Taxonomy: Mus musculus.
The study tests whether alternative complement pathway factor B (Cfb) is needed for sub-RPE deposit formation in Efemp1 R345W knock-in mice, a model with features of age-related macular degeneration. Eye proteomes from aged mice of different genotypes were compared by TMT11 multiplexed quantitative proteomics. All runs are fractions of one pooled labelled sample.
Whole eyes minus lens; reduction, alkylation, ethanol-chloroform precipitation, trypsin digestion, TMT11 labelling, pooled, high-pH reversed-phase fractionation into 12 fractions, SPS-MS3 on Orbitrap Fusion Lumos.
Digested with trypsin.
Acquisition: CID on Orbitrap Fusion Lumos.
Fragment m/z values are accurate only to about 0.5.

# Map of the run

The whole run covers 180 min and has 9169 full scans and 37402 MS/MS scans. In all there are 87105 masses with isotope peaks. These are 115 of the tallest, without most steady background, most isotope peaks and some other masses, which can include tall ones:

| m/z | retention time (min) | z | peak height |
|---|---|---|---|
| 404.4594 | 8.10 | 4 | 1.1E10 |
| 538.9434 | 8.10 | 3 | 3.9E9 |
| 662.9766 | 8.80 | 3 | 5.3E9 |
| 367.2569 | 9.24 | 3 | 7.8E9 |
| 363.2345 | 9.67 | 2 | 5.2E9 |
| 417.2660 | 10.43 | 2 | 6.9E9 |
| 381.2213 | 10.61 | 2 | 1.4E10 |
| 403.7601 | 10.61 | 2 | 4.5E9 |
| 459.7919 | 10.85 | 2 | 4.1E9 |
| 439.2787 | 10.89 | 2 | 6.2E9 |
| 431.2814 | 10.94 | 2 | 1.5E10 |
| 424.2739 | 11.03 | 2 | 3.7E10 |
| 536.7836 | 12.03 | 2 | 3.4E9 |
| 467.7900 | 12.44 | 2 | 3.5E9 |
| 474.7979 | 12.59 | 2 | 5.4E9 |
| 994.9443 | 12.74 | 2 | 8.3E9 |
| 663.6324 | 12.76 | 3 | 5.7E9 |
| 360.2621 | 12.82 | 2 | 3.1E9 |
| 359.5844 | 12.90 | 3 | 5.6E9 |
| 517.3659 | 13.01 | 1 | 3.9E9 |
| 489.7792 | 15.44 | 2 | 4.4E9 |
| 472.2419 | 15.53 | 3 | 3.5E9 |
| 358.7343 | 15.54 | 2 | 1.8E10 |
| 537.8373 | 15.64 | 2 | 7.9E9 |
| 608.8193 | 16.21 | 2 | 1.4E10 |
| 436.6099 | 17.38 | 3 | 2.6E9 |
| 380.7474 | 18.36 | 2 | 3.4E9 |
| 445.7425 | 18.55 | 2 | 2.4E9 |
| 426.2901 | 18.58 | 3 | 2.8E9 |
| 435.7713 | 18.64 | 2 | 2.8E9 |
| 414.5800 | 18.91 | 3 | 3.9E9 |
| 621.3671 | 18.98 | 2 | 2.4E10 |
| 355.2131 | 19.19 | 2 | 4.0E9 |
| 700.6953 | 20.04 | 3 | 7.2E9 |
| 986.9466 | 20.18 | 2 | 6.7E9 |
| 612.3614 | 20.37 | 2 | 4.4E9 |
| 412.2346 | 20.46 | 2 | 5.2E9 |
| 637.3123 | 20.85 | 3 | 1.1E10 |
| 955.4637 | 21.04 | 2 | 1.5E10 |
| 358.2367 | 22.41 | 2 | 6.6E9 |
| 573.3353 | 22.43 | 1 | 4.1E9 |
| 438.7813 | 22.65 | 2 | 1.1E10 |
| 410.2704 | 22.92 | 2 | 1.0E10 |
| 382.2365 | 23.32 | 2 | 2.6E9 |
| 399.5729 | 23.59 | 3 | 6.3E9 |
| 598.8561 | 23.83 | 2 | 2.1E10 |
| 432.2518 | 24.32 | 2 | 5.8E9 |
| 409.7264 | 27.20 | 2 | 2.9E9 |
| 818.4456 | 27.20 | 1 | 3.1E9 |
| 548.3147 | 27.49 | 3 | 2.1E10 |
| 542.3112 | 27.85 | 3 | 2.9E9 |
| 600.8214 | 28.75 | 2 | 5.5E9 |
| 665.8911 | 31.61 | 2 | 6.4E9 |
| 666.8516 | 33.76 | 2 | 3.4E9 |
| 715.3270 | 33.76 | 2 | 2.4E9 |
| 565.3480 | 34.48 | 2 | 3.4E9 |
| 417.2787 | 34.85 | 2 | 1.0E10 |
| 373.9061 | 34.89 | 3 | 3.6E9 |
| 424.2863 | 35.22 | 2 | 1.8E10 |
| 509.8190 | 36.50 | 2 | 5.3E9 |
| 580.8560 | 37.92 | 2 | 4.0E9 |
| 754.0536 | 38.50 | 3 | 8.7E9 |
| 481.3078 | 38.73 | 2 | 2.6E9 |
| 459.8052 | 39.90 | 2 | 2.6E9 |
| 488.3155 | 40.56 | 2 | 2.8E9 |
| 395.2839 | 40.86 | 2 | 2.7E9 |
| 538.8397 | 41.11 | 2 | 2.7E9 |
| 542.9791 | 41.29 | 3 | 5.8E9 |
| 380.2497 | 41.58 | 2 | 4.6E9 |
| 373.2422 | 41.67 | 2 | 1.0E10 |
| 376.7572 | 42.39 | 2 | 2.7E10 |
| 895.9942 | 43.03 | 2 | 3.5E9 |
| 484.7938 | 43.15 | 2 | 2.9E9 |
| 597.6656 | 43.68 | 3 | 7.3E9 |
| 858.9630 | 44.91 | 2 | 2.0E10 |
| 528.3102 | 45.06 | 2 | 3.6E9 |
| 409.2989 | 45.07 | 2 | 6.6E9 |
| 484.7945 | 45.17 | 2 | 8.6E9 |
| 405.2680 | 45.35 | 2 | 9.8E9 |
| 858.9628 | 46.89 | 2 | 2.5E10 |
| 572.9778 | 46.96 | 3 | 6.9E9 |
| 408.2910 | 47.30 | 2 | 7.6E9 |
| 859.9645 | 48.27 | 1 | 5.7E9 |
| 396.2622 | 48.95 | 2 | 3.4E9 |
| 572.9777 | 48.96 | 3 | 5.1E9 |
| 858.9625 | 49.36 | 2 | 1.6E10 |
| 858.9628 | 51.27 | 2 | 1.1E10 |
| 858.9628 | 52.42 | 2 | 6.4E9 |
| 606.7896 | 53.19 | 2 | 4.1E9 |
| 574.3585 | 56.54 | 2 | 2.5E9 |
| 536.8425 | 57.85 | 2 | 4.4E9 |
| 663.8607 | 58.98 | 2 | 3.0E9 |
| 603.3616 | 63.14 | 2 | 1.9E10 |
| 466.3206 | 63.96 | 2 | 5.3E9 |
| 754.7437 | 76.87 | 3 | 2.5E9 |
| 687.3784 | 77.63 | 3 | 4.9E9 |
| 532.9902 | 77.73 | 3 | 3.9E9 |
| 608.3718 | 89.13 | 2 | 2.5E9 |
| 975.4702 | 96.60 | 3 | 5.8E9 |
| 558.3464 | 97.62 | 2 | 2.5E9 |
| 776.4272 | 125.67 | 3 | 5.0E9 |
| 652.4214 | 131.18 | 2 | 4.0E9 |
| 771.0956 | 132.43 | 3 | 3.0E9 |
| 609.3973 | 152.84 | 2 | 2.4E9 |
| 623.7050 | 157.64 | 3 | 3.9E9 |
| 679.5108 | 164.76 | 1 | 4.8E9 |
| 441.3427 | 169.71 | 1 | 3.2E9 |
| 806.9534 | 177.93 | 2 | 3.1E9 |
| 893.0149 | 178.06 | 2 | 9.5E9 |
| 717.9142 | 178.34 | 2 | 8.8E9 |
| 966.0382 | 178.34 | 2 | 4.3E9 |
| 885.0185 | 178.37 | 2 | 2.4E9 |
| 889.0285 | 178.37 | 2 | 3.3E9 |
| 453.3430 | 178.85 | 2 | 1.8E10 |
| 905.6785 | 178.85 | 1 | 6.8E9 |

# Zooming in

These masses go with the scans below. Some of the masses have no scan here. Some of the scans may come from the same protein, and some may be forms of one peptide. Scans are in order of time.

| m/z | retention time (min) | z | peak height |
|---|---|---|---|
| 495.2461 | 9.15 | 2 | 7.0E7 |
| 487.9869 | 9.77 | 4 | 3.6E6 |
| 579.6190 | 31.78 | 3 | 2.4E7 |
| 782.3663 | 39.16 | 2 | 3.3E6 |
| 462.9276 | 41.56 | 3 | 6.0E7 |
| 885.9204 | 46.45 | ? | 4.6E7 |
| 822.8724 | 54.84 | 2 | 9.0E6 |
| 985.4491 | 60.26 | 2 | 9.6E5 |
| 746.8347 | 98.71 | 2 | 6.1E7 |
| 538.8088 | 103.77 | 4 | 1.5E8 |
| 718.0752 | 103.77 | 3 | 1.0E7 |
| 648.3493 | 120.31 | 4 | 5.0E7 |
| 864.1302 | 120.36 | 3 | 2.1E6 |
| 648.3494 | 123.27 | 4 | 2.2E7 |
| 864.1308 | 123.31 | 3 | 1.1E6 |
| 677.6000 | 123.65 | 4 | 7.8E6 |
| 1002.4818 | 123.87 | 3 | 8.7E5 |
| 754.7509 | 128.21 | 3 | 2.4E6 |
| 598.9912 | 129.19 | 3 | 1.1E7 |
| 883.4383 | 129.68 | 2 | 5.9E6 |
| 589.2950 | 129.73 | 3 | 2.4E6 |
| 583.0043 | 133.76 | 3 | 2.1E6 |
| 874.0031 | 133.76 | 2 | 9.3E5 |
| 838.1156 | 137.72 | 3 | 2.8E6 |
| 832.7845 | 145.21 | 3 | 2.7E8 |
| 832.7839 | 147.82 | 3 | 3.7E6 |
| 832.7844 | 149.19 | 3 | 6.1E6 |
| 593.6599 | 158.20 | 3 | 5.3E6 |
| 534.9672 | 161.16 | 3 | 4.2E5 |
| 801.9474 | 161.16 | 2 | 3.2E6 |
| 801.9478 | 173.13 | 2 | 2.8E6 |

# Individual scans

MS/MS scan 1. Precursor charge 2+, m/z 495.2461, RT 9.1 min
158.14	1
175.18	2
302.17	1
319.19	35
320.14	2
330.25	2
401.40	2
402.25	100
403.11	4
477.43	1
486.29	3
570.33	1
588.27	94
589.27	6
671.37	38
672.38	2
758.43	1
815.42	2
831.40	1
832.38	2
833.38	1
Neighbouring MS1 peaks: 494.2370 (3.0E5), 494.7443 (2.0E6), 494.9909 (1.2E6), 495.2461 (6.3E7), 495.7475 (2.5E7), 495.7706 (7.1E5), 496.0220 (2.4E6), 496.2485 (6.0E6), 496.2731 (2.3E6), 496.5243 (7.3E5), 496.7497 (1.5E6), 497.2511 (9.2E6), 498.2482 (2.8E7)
Rank 1: (+229.16)-GDPGDSGR (prob. 0.98)
Ions assigned: y1+ 175.18 | y3+ 319.19 | y6+ 588.27 | b2+ 402.25 | b5+ 671.37 | b6+ 758.43 | b7+ 815.42 | y6-H2O+ 570.33 | prec-H2O++ 486.29 | b2+ iso1 403.11 | y6+ iso1 589.27 | b5+ iso1 672.38

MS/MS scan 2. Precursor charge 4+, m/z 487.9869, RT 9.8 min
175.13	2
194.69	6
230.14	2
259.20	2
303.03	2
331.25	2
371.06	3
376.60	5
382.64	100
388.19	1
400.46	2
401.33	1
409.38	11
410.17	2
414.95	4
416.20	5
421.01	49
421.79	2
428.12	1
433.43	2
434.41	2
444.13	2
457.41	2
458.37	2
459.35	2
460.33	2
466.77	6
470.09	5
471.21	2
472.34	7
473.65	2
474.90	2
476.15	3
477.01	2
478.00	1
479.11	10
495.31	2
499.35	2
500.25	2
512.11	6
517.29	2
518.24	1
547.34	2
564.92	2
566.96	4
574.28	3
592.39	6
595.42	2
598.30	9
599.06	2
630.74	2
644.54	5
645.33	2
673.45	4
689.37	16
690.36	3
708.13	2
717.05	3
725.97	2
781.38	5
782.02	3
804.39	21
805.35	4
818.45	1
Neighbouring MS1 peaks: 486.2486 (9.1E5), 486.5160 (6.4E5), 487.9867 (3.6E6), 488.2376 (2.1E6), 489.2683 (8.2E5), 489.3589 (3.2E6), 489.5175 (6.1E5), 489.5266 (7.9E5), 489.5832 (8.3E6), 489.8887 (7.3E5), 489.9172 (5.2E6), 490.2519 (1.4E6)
Rank 1: (+229.16)-GETGDDGRDGVGSEGRR (prob. 0.99)
Ions assigned: y1+ 175.13 | y8++ 409.38 | y9++ 466.77 | y11+++ 382.64 | y12+++ 421.01 | b2+ 416.20 | b4+ 574.28 | b5+ 689.37 | b6+ 804.39 | b9++ 566.96 | b10++ 595.42 | b12++ 673.45 | b14++ 781.38 | b5+ iso1 690.36 | b6+ iso1 805.35

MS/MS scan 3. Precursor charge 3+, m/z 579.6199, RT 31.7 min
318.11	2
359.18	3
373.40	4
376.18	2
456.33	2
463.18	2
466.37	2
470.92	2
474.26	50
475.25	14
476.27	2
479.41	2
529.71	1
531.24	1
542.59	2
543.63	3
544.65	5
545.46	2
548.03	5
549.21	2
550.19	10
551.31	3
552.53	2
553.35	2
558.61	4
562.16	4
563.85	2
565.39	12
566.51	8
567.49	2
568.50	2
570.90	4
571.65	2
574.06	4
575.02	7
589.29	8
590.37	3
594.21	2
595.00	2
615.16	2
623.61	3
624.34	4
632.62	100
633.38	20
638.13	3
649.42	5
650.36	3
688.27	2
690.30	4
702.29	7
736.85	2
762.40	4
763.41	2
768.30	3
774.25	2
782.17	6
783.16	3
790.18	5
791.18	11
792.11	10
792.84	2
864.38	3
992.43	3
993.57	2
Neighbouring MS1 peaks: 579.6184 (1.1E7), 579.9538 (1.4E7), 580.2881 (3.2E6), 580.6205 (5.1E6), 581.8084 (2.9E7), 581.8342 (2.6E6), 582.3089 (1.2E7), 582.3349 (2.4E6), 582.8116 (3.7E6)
Rank 1: (+229.16)-EDDRETLVSQC(+57.02)R (prob. 0.99)
Ions assigned: y4+ 550.19 | y5+ 649.42 | y6+ 762.40 | y8+ 992.43 | y9++ 575.02 | y10++ 632.62 | b1+ 359.18 | b2+ 474.26 | b3+ 589.29 | b2+ iso1 475.25 | y4+ iso1 551.31 | b3+ iso1 590.37 | y6+ iso1 763.41 | y8+ iso1 993.57

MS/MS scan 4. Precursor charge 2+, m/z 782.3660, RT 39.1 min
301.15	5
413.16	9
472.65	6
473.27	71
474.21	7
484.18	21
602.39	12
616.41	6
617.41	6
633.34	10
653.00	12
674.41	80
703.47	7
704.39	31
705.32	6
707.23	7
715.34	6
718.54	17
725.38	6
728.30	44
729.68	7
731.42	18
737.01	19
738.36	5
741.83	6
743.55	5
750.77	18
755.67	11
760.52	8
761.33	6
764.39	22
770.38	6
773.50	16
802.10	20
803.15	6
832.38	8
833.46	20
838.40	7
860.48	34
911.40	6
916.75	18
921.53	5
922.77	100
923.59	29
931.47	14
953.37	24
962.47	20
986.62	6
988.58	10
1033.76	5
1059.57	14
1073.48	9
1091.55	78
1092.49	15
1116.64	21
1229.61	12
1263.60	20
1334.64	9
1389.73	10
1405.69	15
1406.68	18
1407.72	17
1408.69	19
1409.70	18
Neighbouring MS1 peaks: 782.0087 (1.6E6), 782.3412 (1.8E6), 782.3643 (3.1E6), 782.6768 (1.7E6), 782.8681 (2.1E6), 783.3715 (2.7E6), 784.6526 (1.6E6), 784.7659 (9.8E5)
Rank 1: (+229.16)-AGDEEEAGAGLC(+57.02)R (prob. 0.99)
Ions assigned: y6+ 633.34 | y7+ 704.39 | y8+ 833.46 | y9+ 962.47 | y10+ 1091.55 | y12+ 1263.60 | b1+ 301.15 | b3+ 473.27 | b4+ 602.39 | b5+ 731.42 | b6+ 860.48 | b7+ 931.47 | b8+ 988.58 | b9+ 1059.57 | b10+ 1116.64 | b11+ 1229.61 | b12+ 1389.73 | y6-NH3+ 616.41 | y10-H2O+ 1073.48 | a5+ 703.47 | a6+ 832.38 | prec-H2O++ 773.50 | b3+ iso1 474.21 | y7+ iso1 705.32 | y10+ iso1 1092.49

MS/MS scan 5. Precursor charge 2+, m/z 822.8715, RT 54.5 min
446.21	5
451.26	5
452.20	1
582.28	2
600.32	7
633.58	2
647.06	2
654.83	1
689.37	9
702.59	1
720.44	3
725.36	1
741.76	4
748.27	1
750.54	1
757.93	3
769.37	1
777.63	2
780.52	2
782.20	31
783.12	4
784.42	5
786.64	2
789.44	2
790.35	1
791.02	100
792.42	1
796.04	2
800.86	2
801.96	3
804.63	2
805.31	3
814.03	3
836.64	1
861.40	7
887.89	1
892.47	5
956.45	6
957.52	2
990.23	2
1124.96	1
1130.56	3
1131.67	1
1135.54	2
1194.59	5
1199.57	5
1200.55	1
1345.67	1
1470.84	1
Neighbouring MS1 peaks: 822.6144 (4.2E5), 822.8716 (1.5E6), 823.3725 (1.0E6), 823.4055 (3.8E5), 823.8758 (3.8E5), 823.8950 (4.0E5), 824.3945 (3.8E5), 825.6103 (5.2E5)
Rank 1: (+229.16)-TDGADGDM(+15.99)ADLYR (prob. 0.60)
Ions assigned: y3+ 451.26 | y6+ 784.42 | y8+ 956.45 | y11+ 1199.57 | y11++ 600.32 | b2+ 446.21 | b5+ 689.37 | b7+ 861.40 | b10+ 1194.59 | prec-H2O++ 814.03 | y3+ iso1 452.20 | y8+ iso1 957.52 | y11+ iso1 1200.55

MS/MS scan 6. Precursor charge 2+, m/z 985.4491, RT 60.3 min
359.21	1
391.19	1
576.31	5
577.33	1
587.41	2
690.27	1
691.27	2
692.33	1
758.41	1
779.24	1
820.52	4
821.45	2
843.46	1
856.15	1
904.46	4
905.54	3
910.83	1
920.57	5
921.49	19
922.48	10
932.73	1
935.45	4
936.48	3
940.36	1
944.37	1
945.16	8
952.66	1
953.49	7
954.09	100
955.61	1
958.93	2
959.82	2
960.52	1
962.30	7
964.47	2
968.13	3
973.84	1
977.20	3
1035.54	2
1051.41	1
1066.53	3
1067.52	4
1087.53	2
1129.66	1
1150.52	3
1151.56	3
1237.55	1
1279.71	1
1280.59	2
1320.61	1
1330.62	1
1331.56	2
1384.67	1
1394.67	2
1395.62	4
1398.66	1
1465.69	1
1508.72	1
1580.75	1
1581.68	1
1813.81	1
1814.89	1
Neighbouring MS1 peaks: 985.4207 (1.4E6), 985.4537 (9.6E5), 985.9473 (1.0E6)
Rank 1: (+229.16)-EVEM(+15.99)SVDDEDINSSR (prob. 0.90)
Ions assigned: y5+ 576.31 | y6+ 691.27 | y7+ 820.52 | y8+ 935.45 | b5+ 821.45 | b6+ 920.57 | b7+ 1035.54 | b8+ 1150.52 | b10+ 1394.67 | prec-NH3++ 977.20 | y5+ iso1 577.33

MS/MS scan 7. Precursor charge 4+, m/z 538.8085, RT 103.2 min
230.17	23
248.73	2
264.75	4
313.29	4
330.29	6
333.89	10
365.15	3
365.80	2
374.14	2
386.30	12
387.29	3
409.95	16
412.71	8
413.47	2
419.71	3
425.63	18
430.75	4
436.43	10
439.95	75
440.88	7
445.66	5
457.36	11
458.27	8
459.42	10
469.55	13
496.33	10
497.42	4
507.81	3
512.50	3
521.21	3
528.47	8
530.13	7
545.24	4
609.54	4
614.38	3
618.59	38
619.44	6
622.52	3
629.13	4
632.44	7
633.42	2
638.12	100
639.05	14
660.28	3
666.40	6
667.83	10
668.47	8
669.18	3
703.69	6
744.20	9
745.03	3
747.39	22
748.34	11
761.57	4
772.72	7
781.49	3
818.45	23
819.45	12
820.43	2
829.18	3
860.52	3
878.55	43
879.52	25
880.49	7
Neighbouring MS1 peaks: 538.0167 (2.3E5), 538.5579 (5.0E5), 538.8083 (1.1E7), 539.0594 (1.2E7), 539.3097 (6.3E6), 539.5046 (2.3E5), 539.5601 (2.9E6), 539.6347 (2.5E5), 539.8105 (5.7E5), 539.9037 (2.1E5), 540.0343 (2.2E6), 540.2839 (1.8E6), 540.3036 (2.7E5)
Rank 1: (+229.16)-IDSSDAVK(+229.16)PDGIAHIR (prob. 0.99)
Ions assigned: y4+ 496.33 | y6+ 666.40 | y6++ 333.89 | y7+ 781.49 | y8+ 878.55 | y8++ 439.95 | y9++ 618.59 | y10++ 667.83 | y11+++ 469.55 | b4+ 632.44 | b5+ 747.39 | b6+ 818.45 | b6++ 409.95 | b7++ 459.42 | b8++ 638.12 | b10++ 744.20 | b4-H2O+ 614.38 | y4+ iso1 497.42 | b4+ iso1 633.42 | b5+ iso1 748.34 | b6+ iso1 819.45 | y8+ iso1 879.52

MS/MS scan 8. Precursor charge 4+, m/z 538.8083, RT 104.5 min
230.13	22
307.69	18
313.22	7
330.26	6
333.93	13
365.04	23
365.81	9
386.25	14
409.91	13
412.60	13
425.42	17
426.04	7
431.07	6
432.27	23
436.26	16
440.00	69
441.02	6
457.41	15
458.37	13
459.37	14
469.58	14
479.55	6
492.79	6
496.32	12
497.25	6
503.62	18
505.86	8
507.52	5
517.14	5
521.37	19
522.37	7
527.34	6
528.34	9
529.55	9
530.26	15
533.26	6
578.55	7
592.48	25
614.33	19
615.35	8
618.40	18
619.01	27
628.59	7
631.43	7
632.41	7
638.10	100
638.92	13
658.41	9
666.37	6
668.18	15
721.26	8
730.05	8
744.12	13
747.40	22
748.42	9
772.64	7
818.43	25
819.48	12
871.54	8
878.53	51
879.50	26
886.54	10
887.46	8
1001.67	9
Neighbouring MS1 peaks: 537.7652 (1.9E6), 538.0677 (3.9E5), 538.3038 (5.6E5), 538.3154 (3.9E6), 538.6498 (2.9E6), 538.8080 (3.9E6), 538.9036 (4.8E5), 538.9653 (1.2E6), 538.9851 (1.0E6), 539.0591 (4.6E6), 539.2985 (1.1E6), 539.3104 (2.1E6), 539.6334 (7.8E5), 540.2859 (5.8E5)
The same precursor as scan 7. Shared peaks include scan 7's y4+, y6+, y6++, y8+, y8++, y9++, y10++ and y11+++.
Rank 1: (+229.16)-IDSSDAVK(+229.16)PDGIAHIR (prob. 0.99)
Ions assigned: y3+ 425.42 | y4+ 496.32 | y6+ 666.37 | y6++ 333.93 | y8+ 878.53 | y8++ 440.00 | y9++ 618.40 | y10++ 668.18 | y11+++ 469.58 | b4+ 632.41 | b5+ 747.40 | b6+ 818.43 | b8++ 638.10 | b10++ 744.12 | b11++ 772.64 | b3-H2O+ 527.34 | b4-H2O+ 614.33 | b4-H2O+ iso1 615.35 | b5+ iso1 748.42 | b6+ iso1 819.48 | y8+ iso1 879.50

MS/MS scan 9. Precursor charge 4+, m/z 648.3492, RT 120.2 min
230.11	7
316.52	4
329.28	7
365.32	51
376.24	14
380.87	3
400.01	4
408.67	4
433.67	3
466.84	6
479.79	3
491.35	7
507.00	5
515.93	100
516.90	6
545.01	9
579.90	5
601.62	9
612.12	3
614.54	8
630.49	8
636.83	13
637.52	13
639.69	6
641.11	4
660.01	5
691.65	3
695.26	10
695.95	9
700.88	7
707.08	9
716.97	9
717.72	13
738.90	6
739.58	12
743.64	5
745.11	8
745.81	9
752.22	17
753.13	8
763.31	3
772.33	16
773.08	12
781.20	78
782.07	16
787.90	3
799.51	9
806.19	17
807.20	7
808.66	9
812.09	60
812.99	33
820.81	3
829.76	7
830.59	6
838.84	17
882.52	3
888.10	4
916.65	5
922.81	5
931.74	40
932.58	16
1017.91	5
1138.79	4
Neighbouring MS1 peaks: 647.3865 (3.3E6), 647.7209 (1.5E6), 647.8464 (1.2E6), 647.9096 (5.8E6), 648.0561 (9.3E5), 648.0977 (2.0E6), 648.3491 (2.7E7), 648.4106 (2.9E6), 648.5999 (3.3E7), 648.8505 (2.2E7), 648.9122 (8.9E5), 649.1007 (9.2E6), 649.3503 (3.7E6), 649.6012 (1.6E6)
Rank 1: (+229.16)-GNRGDSVDQC(+57.02)ALIQSIRDK(+229.16) (prob. 0.99)
Ions assigned: y1+ 376.24 | y2+ 491.35 | y4++ 380.87 | y7++ 545.01 | y8++ 601.62 | y9++ 636.83 | y10++ 716.97 | y11++ 781.20 | y12++ 838.84 | y13++ 888.10 | y14++ 931.74 | b4+ 614.54 | b5++ 365.32 | b6++ 408.67 | b8++ 515.93 | b9++ 579.90 | b11++ 695.26 | b12++ 752.22 | b13++ 808.66 | b13-H2O++ or b6-NH3+ 799.51

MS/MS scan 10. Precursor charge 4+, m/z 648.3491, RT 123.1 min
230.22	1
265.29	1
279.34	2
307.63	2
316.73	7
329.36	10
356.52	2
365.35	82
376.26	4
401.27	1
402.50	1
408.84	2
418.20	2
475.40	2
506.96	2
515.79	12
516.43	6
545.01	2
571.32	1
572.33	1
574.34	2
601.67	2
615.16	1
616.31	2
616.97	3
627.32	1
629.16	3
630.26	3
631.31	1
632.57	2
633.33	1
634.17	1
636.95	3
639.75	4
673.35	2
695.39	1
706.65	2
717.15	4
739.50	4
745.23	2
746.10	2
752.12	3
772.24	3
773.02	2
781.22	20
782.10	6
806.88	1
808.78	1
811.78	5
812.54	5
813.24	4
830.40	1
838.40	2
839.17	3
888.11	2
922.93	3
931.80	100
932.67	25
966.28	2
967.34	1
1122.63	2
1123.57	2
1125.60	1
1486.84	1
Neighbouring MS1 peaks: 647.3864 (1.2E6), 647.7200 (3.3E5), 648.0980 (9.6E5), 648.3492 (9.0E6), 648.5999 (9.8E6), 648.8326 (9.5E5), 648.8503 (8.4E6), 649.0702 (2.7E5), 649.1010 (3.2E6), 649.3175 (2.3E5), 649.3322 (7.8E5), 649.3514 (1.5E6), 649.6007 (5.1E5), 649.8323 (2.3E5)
Same precursor as scan 9, but 3 min later. Recurring here: scan 9's b12++, y1+, y8++, y9++, y10++, y11++, y12++ and y14++.
Rank 1: (+229.16)-GNRGDSVDQC(+57.02)ALIQSIRDK(+229.16) (prob. 0.99)
Ions assigned: y1+ 376.26 | y8++ 601.67 | y9++ 636.95 | y10++ 717.15 | y11++ 781.22 | y12++ 838.40 | y14++ 931.80 | b3++ 279.34 | b5++ 365.35 | b8++ 515.79 | b12++ 752.12

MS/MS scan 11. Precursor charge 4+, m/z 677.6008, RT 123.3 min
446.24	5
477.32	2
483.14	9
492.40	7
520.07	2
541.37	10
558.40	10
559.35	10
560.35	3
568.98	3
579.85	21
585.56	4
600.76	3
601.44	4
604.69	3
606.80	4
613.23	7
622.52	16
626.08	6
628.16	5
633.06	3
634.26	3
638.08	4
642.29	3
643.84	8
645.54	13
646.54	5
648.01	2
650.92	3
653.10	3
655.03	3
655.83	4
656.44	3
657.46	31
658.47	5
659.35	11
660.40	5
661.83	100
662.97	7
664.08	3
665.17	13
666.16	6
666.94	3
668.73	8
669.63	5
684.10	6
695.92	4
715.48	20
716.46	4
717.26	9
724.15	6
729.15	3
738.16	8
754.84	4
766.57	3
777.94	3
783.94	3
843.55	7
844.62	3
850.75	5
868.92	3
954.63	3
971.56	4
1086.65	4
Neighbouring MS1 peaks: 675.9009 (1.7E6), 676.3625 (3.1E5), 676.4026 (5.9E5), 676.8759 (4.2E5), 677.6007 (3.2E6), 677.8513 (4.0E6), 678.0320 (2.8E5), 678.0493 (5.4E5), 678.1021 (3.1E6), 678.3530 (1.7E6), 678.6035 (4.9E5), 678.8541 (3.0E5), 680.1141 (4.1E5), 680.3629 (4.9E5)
Rank 1: (+229.16)-TRPEFYLNSHM(+15.99)DQQGVISAIR (prob. 0.99)
Ions assigned: y4+ 446.24 | y7+ 715.48 | y9+ 971.56 | y10+ 1086.65 | b10++ 738.16 | b12+++ 579.85 | b13+++ 622.52 | b14+++ 665.17 | b16+++ 717.26 | y5-H2O+ or b11+++ 541.37 | y7+ iso1 716.46

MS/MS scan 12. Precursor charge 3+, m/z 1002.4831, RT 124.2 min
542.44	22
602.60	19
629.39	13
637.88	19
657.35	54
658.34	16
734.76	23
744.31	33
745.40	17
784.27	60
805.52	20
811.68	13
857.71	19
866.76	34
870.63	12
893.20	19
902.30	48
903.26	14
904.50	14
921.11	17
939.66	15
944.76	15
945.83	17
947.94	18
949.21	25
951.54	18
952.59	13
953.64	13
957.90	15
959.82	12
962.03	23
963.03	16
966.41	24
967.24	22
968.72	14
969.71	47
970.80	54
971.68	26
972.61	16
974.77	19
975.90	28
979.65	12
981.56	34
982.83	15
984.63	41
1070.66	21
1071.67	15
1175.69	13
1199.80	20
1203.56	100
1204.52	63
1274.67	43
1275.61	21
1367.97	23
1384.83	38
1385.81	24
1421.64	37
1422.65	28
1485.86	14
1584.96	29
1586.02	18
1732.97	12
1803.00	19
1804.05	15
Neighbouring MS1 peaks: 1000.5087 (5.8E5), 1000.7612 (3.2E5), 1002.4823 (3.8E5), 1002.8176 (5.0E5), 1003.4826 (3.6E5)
Rank 1: (+229.16)-QIASGPSVTGGSITVM(+15.99)APDSC(+57.02)SPC(+57.02)QPR (prob. 0.99)
Ions assigned: y5+ 657.35 | y6+ 744.31 | y7+ 904.50 | y10+ 1203.56 | y10++ 602.60 | y11+ 1274.67 | y11++ 637.88 | y12+ 1421.64 | y14++ 811.68 | y18++ 968.72 | b3+ 542.44 | b4+ 629.39 | b7+ 870.63 | b8+ 969.71 | b9+ 1070.66 | b13+ 1384.83 | b14+ 1485.86 | b15+ 1584.96 | b16++ 866.76 | b17+ 1803.00 | b17++ 902.30 | b25++ 1367.97 | b8-H2O+ 951.54 | b15-H2O++ 784.27 | b16-H2O++ 857.71 | b17-H2O++ 893.20 | y5+ iso1 658.34 | y6+ iso1 745.40 | b9+ iso1 1071.67 | y10+ iso1 1204.52 | y11+ iso1 1275.61 | b13+ iso1 1385.81 | y12+ iso1 1422.65 | b15+ iso1 1586.02 | b17+ iso1 1804.05

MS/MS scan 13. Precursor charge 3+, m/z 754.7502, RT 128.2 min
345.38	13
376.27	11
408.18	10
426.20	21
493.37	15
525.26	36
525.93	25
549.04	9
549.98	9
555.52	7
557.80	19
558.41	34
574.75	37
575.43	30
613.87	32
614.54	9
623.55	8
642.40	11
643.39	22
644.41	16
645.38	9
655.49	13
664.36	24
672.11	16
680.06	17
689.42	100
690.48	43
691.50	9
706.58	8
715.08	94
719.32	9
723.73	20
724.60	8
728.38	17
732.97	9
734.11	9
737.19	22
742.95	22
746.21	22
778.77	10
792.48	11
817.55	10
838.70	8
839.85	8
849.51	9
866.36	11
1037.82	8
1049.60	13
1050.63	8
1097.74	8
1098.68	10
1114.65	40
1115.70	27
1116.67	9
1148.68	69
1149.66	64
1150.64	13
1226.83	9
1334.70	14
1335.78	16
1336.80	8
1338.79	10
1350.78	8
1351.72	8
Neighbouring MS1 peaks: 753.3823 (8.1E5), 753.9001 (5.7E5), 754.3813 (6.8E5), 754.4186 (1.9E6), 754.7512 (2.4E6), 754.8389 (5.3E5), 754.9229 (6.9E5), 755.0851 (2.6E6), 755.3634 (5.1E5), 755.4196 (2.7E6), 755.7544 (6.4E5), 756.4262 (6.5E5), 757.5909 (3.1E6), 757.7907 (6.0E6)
Rank 1: (+229.16)-YVSGGVQEVPLSQPESK(+229.16) (prob. 0.90)
Ions assigned: y1+ 376.27 | y4+ 689.42 | y4++ 345.38 | y5+ 817.55 | y8+ 1114.65 | y8++ 557.80 | y10++ 672.11 | b6+ 792.48 | b8+ 1049.60 | b8++ 525.26 | b9+ 1148.68 | b9++ 574.75 | b10++ 623.55 | b11++ 680.06 | b12++ 723.73 | b10-H2O++ 614.54 | y4+ iso1 690.48 | b8+ iso1 1050.63 | y8+ iso1 1115.70

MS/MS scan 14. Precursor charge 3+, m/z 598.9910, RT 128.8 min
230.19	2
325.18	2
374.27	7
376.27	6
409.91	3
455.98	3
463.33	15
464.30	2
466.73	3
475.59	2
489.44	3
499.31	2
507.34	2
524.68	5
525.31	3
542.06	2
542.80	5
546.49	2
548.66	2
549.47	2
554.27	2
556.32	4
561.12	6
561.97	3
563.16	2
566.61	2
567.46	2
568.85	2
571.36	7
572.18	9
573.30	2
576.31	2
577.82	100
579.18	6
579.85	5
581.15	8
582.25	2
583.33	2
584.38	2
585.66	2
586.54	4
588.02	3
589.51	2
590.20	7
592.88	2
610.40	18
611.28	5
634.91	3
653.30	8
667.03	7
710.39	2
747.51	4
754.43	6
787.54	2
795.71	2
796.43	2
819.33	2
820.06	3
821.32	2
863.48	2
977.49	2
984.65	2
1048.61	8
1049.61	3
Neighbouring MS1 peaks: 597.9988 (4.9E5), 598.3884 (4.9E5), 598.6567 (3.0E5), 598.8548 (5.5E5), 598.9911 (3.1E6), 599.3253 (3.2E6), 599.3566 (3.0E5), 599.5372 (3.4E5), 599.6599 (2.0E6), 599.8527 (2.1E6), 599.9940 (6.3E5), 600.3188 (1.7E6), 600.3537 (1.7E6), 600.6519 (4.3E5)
Rank 1: (+229.16)-M(+15.99)EFPLNAHFSK(+229.16) (prob. 0.99)
Ions assigned: y1+ 376.27 | y2+ 463.33 | y3+ 610.40 | y4+ 747.51 | y4++ 374.27 | y5++ 409.91 | y8++ 572.18 | b3+ 653.30 | b5+ 863.48 | b6+ 977.49 | b7+ 1048.61 | b9++ 667.03 | y2+ iso1 464.30 | y3+ iso1 611.28 | b7+ iso1 1049.61

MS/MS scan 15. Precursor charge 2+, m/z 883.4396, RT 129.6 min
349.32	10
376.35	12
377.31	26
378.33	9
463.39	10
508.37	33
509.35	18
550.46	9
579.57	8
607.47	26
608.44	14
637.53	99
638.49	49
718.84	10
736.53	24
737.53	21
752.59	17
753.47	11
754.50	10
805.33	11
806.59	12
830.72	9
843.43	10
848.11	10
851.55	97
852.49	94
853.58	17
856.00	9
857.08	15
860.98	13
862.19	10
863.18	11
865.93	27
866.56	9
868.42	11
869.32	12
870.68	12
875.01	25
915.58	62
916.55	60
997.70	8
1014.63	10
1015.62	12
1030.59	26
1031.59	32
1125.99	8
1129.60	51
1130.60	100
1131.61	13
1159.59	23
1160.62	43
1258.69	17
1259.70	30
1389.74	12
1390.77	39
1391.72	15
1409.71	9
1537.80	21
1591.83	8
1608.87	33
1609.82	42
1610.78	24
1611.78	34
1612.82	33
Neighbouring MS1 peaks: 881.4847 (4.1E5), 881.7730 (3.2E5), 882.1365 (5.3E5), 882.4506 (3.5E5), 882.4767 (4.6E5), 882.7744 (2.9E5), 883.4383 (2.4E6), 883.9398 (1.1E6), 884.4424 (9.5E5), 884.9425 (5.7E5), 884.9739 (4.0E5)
Rank 1: (+229.16)-FMVEDYDSSSK(+229.16) (prob. 0.99)
Ions assigned: y1+ 376.35 | y2+ 463.39 | y3+ 550.46 | y4+ 637.53 | y5+ 752.59 | y6+ 915.58 | y7+ 1030.59 | y8+ 1159.59 | y9+ 1258.69 | y10+ 1389.74 | b1+ 377.31 | b2+ 508.37 | b3+ 607.47 | b4+ 736.53 | b5+ 851.55 | b6+ 1014.63 | b7+ 1129.60 | b10+ 1390.77 | a1+ 349.32 | a3+ 579.57 | b1+ iso1 378.33 | y4+ iso1 638.49 | b10+ iso1 1391.72

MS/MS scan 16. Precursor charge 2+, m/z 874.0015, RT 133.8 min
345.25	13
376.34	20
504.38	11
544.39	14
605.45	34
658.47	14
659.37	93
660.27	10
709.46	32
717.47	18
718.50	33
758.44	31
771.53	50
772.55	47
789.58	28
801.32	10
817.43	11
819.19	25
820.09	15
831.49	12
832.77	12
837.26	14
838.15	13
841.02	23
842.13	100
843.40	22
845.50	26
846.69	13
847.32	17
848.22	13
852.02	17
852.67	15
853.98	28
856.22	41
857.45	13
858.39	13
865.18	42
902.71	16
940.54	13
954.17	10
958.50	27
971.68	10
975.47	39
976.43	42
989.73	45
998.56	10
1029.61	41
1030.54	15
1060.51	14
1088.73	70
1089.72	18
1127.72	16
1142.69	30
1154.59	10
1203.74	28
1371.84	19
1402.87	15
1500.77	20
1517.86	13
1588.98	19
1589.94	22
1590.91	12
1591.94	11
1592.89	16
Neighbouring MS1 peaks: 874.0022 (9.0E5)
Rank 1: (+229.16)-DAQDVSLALTQK(+229.16) (prob. 0.99)
Ions assigned: y1+ 376.34 | y2+ 504.38 | y3+ 605.45 | y4+ 718.50 | y5+ 789.58 | y6+ 902.71 | y7+ 989.73 | y8+ 1088.73 | y9+ 1203.74 | y11+ 1402.87 | b1+ 345.25 | b3+ 544.39 | b4+ 659.37 | b5+ 758.44 | b6+ 845.50 | b7+ 958.50 | b8+ 1029.61 | b9+ 1142.69 | b11+ 1371.84 | y5-H2O+ 771.53 | y7-H2O+ 971.68 | b7-H2O+ 940.54 | a6+ 817.43 | prec-H2O++ 865.18 | b4+ iso1 660.27 | b6+ iso1 846.69 | b8+ iso1 1030.54 | y8+ iso1 1089.72

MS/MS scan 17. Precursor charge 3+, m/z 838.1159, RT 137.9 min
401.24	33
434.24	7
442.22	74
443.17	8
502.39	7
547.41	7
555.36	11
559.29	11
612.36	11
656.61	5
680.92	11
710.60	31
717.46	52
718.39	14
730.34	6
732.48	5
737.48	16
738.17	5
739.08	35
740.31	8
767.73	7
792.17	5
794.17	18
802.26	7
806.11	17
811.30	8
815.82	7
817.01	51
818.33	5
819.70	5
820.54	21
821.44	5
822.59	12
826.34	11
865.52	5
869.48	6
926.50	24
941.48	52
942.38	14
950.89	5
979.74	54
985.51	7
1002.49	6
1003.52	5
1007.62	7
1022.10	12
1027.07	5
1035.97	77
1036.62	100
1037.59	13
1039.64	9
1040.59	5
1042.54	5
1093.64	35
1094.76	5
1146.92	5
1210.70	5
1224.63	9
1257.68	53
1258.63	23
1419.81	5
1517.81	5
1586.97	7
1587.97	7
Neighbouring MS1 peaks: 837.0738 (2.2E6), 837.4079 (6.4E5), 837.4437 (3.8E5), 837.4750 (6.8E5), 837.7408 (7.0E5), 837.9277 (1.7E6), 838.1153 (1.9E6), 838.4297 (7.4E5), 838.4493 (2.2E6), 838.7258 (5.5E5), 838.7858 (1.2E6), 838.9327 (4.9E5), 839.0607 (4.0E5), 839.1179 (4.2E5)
Rank 1: (+229.16)-GSQGPP(+15.99)GPIGPP(+15.99)GLIGEQGIP(+15.99)GPR (prob. 0.60)
Ions assigned: y4+ 442.22 | y5+ 555.36 | y6+ 612.36 | y8+ 869.48 | y9+ 926.50 | y10+ 1039.64 | y14+ 1419.81 | y14++ 710.60 | y15++ 739.08 | b3+ 502.39 | b4+ 559.29 | b7+ 826.34 | b9+ 1036.62 | b10+ 1093.64 | b13++ 680.92 | b14++ 737.48 | b15+ 1586.97 | b15++ 794.17 | b16++ 822.59 | b19++ 979.74 | b20++ 1035.97 | b20-H2O++ 1027.07 | y4+ iso1 443.17 | b9+ iso1 1037.59 | y10+ iso1 1040.59 | b10+ iso1 1094.76 | b15+ iso1 1587.97

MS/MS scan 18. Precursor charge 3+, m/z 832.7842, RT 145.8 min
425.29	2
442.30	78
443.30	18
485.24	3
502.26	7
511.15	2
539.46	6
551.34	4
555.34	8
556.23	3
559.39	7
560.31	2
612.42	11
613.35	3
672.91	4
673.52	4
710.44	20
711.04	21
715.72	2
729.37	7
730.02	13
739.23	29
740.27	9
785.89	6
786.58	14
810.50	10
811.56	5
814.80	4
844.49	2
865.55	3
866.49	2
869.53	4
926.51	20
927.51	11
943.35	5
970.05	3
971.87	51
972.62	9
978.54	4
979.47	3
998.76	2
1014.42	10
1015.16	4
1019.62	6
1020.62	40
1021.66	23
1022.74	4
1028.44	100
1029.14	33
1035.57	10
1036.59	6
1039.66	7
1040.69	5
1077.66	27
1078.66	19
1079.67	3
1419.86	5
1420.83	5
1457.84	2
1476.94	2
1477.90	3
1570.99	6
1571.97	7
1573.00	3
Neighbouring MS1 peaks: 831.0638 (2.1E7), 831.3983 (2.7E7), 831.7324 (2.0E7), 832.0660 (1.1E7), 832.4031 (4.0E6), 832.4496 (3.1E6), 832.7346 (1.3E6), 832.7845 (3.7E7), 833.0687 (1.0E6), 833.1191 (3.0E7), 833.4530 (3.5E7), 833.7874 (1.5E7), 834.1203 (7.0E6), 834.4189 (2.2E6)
Rank 1: (+229.16)-GSQGPPGPIGPP(+15.99)GLIGEQGIP(+15.99)GPR (prob. 0.60)
Ions assigned: y4+ 442.30 | y5+ 555.34 | y6+ 612.42 | y8+ 869.53 | y9+ 926.51 | y10+ 1039.66 | y14+ 1419.86 | y14++ 710.44 | y15+ 1476.94 | y15++ 739.23 | b3+ 502.26 | b4+ 559.39 | b7+ 810.50 | b9+ 1020.62 | b10+ 1077.66 | b13++ 672.91 | b14+ 1457.84 | b15+ 1570.99 | b19++ 971.87 | b20++ 1028.44 | y4-NH3+ 425.29 | b3-NH3+ 485.24 | y4+ iso1 443.30 | y5+ iso1 556.23 | b4+ iso1 560.31 | y6+ iso1 613.35 | b7+ iso1 811.56 | y9+ iso1 927.51 | b9+ iso1 1021.66 | y10+ iso1 1040.69 | b10+ iso1 1078.66 | y14+ iso1 1420.83 | b15+ iso1 1571.97

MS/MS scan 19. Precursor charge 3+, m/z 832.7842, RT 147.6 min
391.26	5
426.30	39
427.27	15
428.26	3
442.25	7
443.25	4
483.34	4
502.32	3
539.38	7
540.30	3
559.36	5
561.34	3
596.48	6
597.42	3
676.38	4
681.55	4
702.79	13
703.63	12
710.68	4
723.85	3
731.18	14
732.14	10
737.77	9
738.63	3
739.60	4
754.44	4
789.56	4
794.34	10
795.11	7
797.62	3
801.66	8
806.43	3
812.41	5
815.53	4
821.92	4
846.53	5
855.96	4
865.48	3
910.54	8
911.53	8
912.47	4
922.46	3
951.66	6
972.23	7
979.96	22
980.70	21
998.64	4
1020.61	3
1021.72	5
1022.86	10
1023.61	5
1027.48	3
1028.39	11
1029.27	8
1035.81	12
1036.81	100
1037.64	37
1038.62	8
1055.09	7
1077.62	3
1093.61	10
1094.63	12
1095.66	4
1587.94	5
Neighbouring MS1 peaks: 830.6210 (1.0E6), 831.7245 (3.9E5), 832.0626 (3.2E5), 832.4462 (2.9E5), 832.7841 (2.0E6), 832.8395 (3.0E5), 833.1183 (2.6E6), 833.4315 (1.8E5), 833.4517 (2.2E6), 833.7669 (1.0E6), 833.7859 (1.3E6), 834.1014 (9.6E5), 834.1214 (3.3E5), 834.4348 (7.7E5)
Rank 1: (+229.16)-GSQGPP(+15.99)GPIGPP(+15.99)GLIGEQGIPGPR (prob. 0.30)
Ions assigned: y4+ 426.30 | y5+ 539.38 | y6+ 596.48 | y9+ 910.54 | y14++ 702.79 | y15++ 731.18 | b3+ 502.32 | b4+ 559.36 | b10+ 1093.61 | b14++ 737.77 | b15++ 794.34 | b19++ 979.96 | y4+ iso1 427.27 | y5+ iso1 540.30

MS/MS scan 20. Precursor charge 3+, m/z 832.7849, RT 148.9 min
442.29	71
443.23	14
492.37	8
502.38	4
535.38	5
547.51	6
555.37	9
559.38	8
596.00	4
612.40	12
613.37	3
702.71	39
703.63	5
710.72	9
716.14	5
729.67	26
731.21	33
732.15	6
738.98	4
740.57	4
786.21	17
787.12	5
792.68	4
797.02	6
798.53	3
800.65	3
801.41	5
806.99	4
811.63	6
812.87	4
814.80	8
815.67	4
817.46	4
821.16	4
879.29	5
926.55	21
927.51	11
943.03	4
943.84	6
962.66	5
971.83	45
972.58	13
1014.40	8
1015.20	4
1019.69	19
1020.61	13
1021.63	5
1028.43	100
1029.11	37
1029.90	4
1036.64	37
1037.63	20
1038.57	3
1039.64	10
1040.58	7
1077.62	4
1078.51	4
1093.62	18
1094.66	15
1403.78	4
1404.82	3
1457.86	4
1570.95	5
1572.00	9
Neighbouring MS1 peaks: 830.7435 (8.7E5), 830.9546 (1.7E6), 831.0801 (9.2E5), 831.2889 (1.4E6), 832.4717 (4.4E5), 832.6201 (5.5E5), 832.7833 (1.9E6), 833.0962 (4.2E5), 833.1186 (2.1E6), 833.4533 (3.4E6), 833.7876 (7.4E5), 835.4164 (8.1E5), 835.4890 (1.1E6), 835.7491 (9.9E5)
Rank 1: (+229.16)-GSQGPP(+15.99)GPIGPPGLIGEQGIP(+15.99)GPR (prob. 0.30)
Ions assigned: y4+ 442.29 | y5+ 555.37 | y6+ 612.40 | y7+ 740.57 | y9+ 926.55 | y10+ 1039.64 | y14+ 1403.78 | y14++ 702.71 | y15++ 731.21 | b3+ 502.38 | b4+ 559.38 | b9+ 1036.64 | b10+ 1093.62 | b14+ 1457.86 | b14++ 729.67 | b15+ 1570.95 | b15++ 786.21 | b18++ 943.03 | b19++ 971.83 | b20++ 1028.43 | b19-H2O++ 962.66 | a7+ 798.53 | y4+ iso1 443.23 | y6+ iso1 613.37 | y9+ iso1 927.51 | b9+ iso1 1037.63 | y10+ iso1 1040.58 | b10+ iso1 1094.66 | y14+ iso1 1404.82

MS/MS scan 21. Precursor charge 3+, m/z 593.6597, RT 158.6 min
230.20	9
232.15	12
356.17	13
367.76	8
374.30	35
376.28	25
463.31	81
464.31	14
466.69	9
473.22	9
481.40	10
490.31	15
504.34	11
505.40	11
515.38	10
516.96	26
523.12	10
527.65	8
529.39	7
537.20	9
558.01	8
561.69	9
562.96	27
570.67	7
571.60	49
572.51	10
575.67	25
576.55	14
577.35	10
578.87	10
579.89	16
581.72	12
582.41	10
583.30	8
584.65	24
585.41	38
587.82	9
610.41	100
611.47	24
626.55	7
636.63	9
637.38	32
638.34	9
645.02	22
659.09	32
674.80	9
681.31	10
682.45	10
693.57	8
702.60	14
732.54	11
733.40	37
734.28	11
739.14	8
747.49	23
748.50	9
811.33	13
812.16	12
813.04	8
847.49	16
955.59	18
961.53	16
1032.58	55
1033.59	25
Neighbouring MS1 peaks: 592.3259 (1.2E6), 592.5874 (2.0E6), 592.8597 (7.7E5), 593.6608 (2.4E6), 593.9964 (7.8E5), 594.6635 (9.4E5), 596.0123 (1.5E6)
Against scan 14, this peptide measures about 15.99 Da lighter. The peaks in common include scan 14's y1+, y2+, y3+, y4+ and y4++. Shifted by that mass, divided by the ion's charge: scan 14's b3+ to 637.38, b5+ to 847.49, b6+ to 961.53, b7+ to 1032.58, b9++ to 659.09.
Rank 1: (+229.16)-MEFPLNAHFSK(+229.16) (prob. 0.99)
Ions assigned: y1+ 376.28 | y2+ 463.31 | y2++ 232.15 | y3+ 610.41 | y4+ 747.49 | y4++ 374.30 | y8++ 571.60 | b2+ 490.31 | b3+ 637.38 | b4++ 367.76 | b5+ 847.49 | b6+ 961.53 | b6++ 481.40 | b7+ 1032.58 | b7++ 516.96 | b8++ 585.41 | b9++ 659.09 | b10++ 702.60 | b10-H2O++ 693.57 | prec-H2O+++ 587.82 | y2+ iso1 464.31 | y3+ iso1 611.47 | b3+ iso1 638.34 | y4+ iso1 748.50 | b7+ iso1 1033.59

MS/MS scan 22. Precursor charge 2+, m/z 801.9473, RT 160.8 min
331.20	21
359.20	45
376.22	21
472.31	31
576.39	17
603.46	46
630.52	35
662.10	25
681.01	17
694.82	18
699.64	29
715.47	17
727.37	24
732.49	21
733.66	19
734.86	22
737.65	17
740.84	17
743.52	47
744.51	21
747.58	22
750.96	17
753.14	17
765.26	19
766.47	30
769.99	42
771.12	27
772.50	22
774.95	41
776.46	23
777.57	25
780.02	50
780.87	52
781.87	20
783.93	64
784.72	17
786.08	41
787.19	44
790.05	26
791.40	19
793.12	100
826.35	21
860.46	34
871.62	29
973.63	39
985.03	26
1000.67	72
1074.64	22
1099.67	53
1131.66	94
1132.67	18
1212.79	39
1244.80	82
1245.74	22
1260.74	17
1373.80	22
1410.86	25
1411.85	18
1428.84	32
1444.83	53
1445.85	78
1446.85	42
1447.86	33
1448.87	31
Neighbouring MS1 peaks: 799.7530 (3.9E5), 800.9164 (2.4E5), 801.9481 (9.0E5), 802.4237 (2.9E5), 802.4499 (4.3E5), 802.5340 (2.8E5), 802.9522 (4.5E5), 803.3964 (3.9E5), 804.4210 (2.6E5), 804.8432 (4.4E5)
Rank 1: (+229.16)-ELGTIQQ(+0.98)VISER (prob. 0.99)
Ions assigned: y5+ 603.46 | y6+ 732.49 | y7+ 860.46 | y8+ 973.63 | y9+ 1074.64 | y10+ 1131.66 | y11+ 1244.80 | b1+ 359.20 | b2+ 472.31 | b4+ 630.52 | b5+ 743.52 | b6+ 871.62 | b7+ 1000.67 | b8+ 1099.67 | b9+ 1212.79 | b11+ 1428.84 | b11-H2O+ 1410.86 | a1+ 331.20 | a5+ or y6-NH3+ 715.47 | prec-H2O++ 793.12 | b5+ iso1 744.51 | y10+ iso1 1132.67 | y11+ iso1 1245.74

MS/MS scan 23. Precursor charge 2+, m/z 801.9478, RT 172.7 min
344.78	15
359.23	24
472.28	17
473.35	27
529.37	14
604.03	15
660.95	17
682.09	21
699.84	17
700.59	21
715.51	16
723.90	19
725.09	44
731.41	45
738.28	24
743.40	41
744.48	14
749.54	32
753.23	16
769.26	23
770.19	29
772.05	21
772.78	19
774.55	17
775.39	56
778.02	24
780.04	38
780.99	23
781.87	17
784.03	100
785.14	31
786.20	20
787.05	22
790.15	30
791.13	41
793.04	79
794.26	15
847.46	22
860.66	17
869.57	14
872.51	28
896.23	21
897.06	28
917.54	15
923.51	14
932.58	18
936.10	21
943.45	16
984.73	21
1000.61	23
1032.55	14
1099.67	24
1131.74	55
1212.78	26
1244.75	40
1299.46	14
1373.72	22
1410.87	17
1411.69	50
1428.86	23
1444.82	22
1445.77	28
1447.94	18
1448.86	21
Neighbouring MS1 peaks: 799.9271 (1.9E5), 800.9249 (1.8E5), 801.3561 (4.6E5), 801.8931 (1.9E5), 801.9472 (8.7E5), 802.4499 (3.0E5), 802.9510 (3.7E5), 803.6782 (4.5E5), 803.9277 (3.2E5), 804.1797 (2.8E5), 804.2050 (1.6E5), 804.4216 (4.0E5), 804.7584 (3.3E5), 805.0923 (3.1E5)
The same precursor as scan 22, but 12 min later. A modification may sit on another residue here, which would move the fragments between the two sites. Shared peaks include that scan's b2+, b5+, b7+, b8+, b9+, b11+, y10+ and y11+.
Rank 1: (+229.16)-ELGTIQ(+0.98)QVISER (prob. 0.99)
Ions assigned: y6+ 731.41 | y10+ 1131.74 | y11+ 1244.75 | b1+ 359.23 | b2+ 472.28 | b3+ 529.37 | b5+ 743.40 | b6+ 872.51 | b7+ 1000.61 | b8+ 1099.67 | b9+ 1212.78 | b11+ 1428.86 | b11-H2O+ 1410.87 | a5+ 715.51 | prec-H2O++ 793.04 | b5+ iso1 744.48

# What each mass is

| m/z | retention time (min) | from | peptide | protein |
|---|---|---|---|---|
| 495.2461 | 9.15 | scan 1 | (+229.16)-GDPGDSGR | Col6a3 |
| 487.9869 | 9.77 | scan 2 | (+229.16)-GETGDDGRDGVGSEGRR | Col6a3 |
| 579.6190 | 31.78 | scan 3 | (+229.16)-EDDRETLVSQC(+57.02)R | Anln |
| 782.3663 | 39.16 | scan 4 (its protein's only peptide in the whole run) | (+229.16)-AGDEEEAGAGLC(+57.02)R | Kcnj14 (rests on one peptide) |
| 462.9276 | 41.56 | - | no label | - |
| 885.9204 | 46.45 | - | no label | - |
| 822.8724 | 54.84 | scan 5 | (+229.16)-TDGADGDM(+15.99)ADLYR (uncertain) | Col6a3, if the peptide is right |
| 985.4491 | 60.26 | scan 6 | (+229.16)-EVEM(+15.99)SVDDEDINSSR | Anln |
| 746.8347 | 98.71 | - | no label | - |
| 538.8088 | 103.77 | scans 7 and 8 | (+229.16)-IDSSDAVK(+229.16)PDGIAHIR | Col6a3 |
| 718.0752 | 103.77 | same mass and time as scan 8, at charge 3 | (+229.16)-IDSSDAVK(+229.16)PDGIAHIR | Col6a3 |
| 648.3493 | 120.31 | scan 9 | (+229.16)-GNRGDSVDQC(+57.02)ALIQSIRDK(+229.16) | Col6a3 |
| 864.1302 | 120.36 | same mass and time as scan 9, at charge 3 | (+229.16)-GNRGDSVDQC(+57.02)ALIQSIRDK(+229.16) | Col6a3 |
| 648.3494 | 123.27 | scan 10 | (+229.16)-GNRGDSVDQC(+57.02)ALIQSIRDK(+229.16) | Col6a3 |
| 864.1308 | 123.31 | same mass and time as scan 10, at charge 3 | (+229.16)-GNRGDSVDQC(+57.02)ALIQSIRDK(+229.16) | Col6a3 |
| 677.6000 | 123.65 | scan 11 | (+229.16)-TRPEFYLNSHM(+15.99)DQQGVISAIR | Col6a3 |
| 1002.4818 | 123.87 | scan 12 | (+229.16)-QIASGPSVTGGSITVM(+15.99)APDSC(+57.02)SPC(+57.02)QPR | Krt87 (or a close relative) |
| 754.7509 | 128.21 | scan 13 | (+229.16)-YVSGGVQEVPLSQPESK(+229.16) | Col6a3 |
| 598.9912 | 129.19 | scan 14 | (+229.16)-M(+15.99)EFPLNAHFSK(+229.16) | Col6a3 |
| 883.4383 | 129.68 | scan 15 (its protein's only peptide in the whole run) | (+229.16)-FMVEDYDSSSK(+229.16) | Plcd1 (rests on one peptide) |
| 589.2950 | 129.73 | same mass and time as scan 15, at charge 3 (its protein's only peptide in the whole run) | (+229.16)-FMVEDYDSSSK(+229.16) | Plcd1 (rests on one peptide) |
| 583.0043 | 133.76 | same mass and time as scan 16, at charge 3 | (+229.16)-DAQDVSLALTQK(+229.16) | Col6a3 |
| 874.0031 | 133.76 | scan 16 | (+229.16)-DAQDVSLALTQK(+229.16) | Col6a3 |
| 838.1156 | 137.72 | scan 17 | (+229.16)-GSQGPP(+15.99)GPIGPP(+15.99)GLIGEQGIP(+15.99)GPR (uncertain) | Col6a3, if the peptide is right |
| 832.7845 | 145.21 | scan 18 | (+229.16)-GSQGPPGPIGPP(+15.99)GLIGEQGIP(+15.99)GPR (uncertain) | Col6a3, if the peptide is right |
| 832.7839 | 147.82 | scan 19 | (+229.16)-GSQGPP(+15.99)GPIGPP(+15.99)GLIGEQGIPGPR (only a guess) | Col6a3, if the peptide is right |
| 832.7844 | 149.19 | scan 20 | (+229.16)-GSQGPP(+15.99)GPIGPPGLIGEQGIP(+15.99)GPR (only a guess) | Col6a3, if the peptide is right |
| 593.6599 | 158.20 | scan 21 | (+229.16)-MEFPLNAHFSK(+229.16) | Col6a3 |
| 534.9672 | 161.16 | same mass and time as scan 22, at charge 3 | (+229.16)-ELGTIQQ(+0.98)VISER | Col6a3 |
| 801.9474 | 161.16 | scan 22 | (+229.16)-ELGTIQQ(+0.98)VISER | Col6a3 |
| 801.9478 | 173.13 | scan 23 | (+229.16)-ELGTIQ(+0.98)QVISER | Col6a3 |

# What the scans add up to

- Scans 1, 2, 7, 8, 9, 10, 11, 13, 14, 16, 21, 22 and 23: 9 peptides of Collagen alpha-3(VI) chain (Col6a3, E9PWQ3). These scans cover residues 818-834, 1073-1093, 1190-1201, 1279-1289, 1438-1453, 1755-1766, 2152-2159, 2288-2304 and 2365-2383 of its 3284 residues. Scans 5, 17, 18, 19 and 20 may belong here too.
- Scans 3 and 6: 2 peptides of Anillin (Anln, Q8K298). These scans cover residues 544-558 and 1063-1074 of its 1121 residues.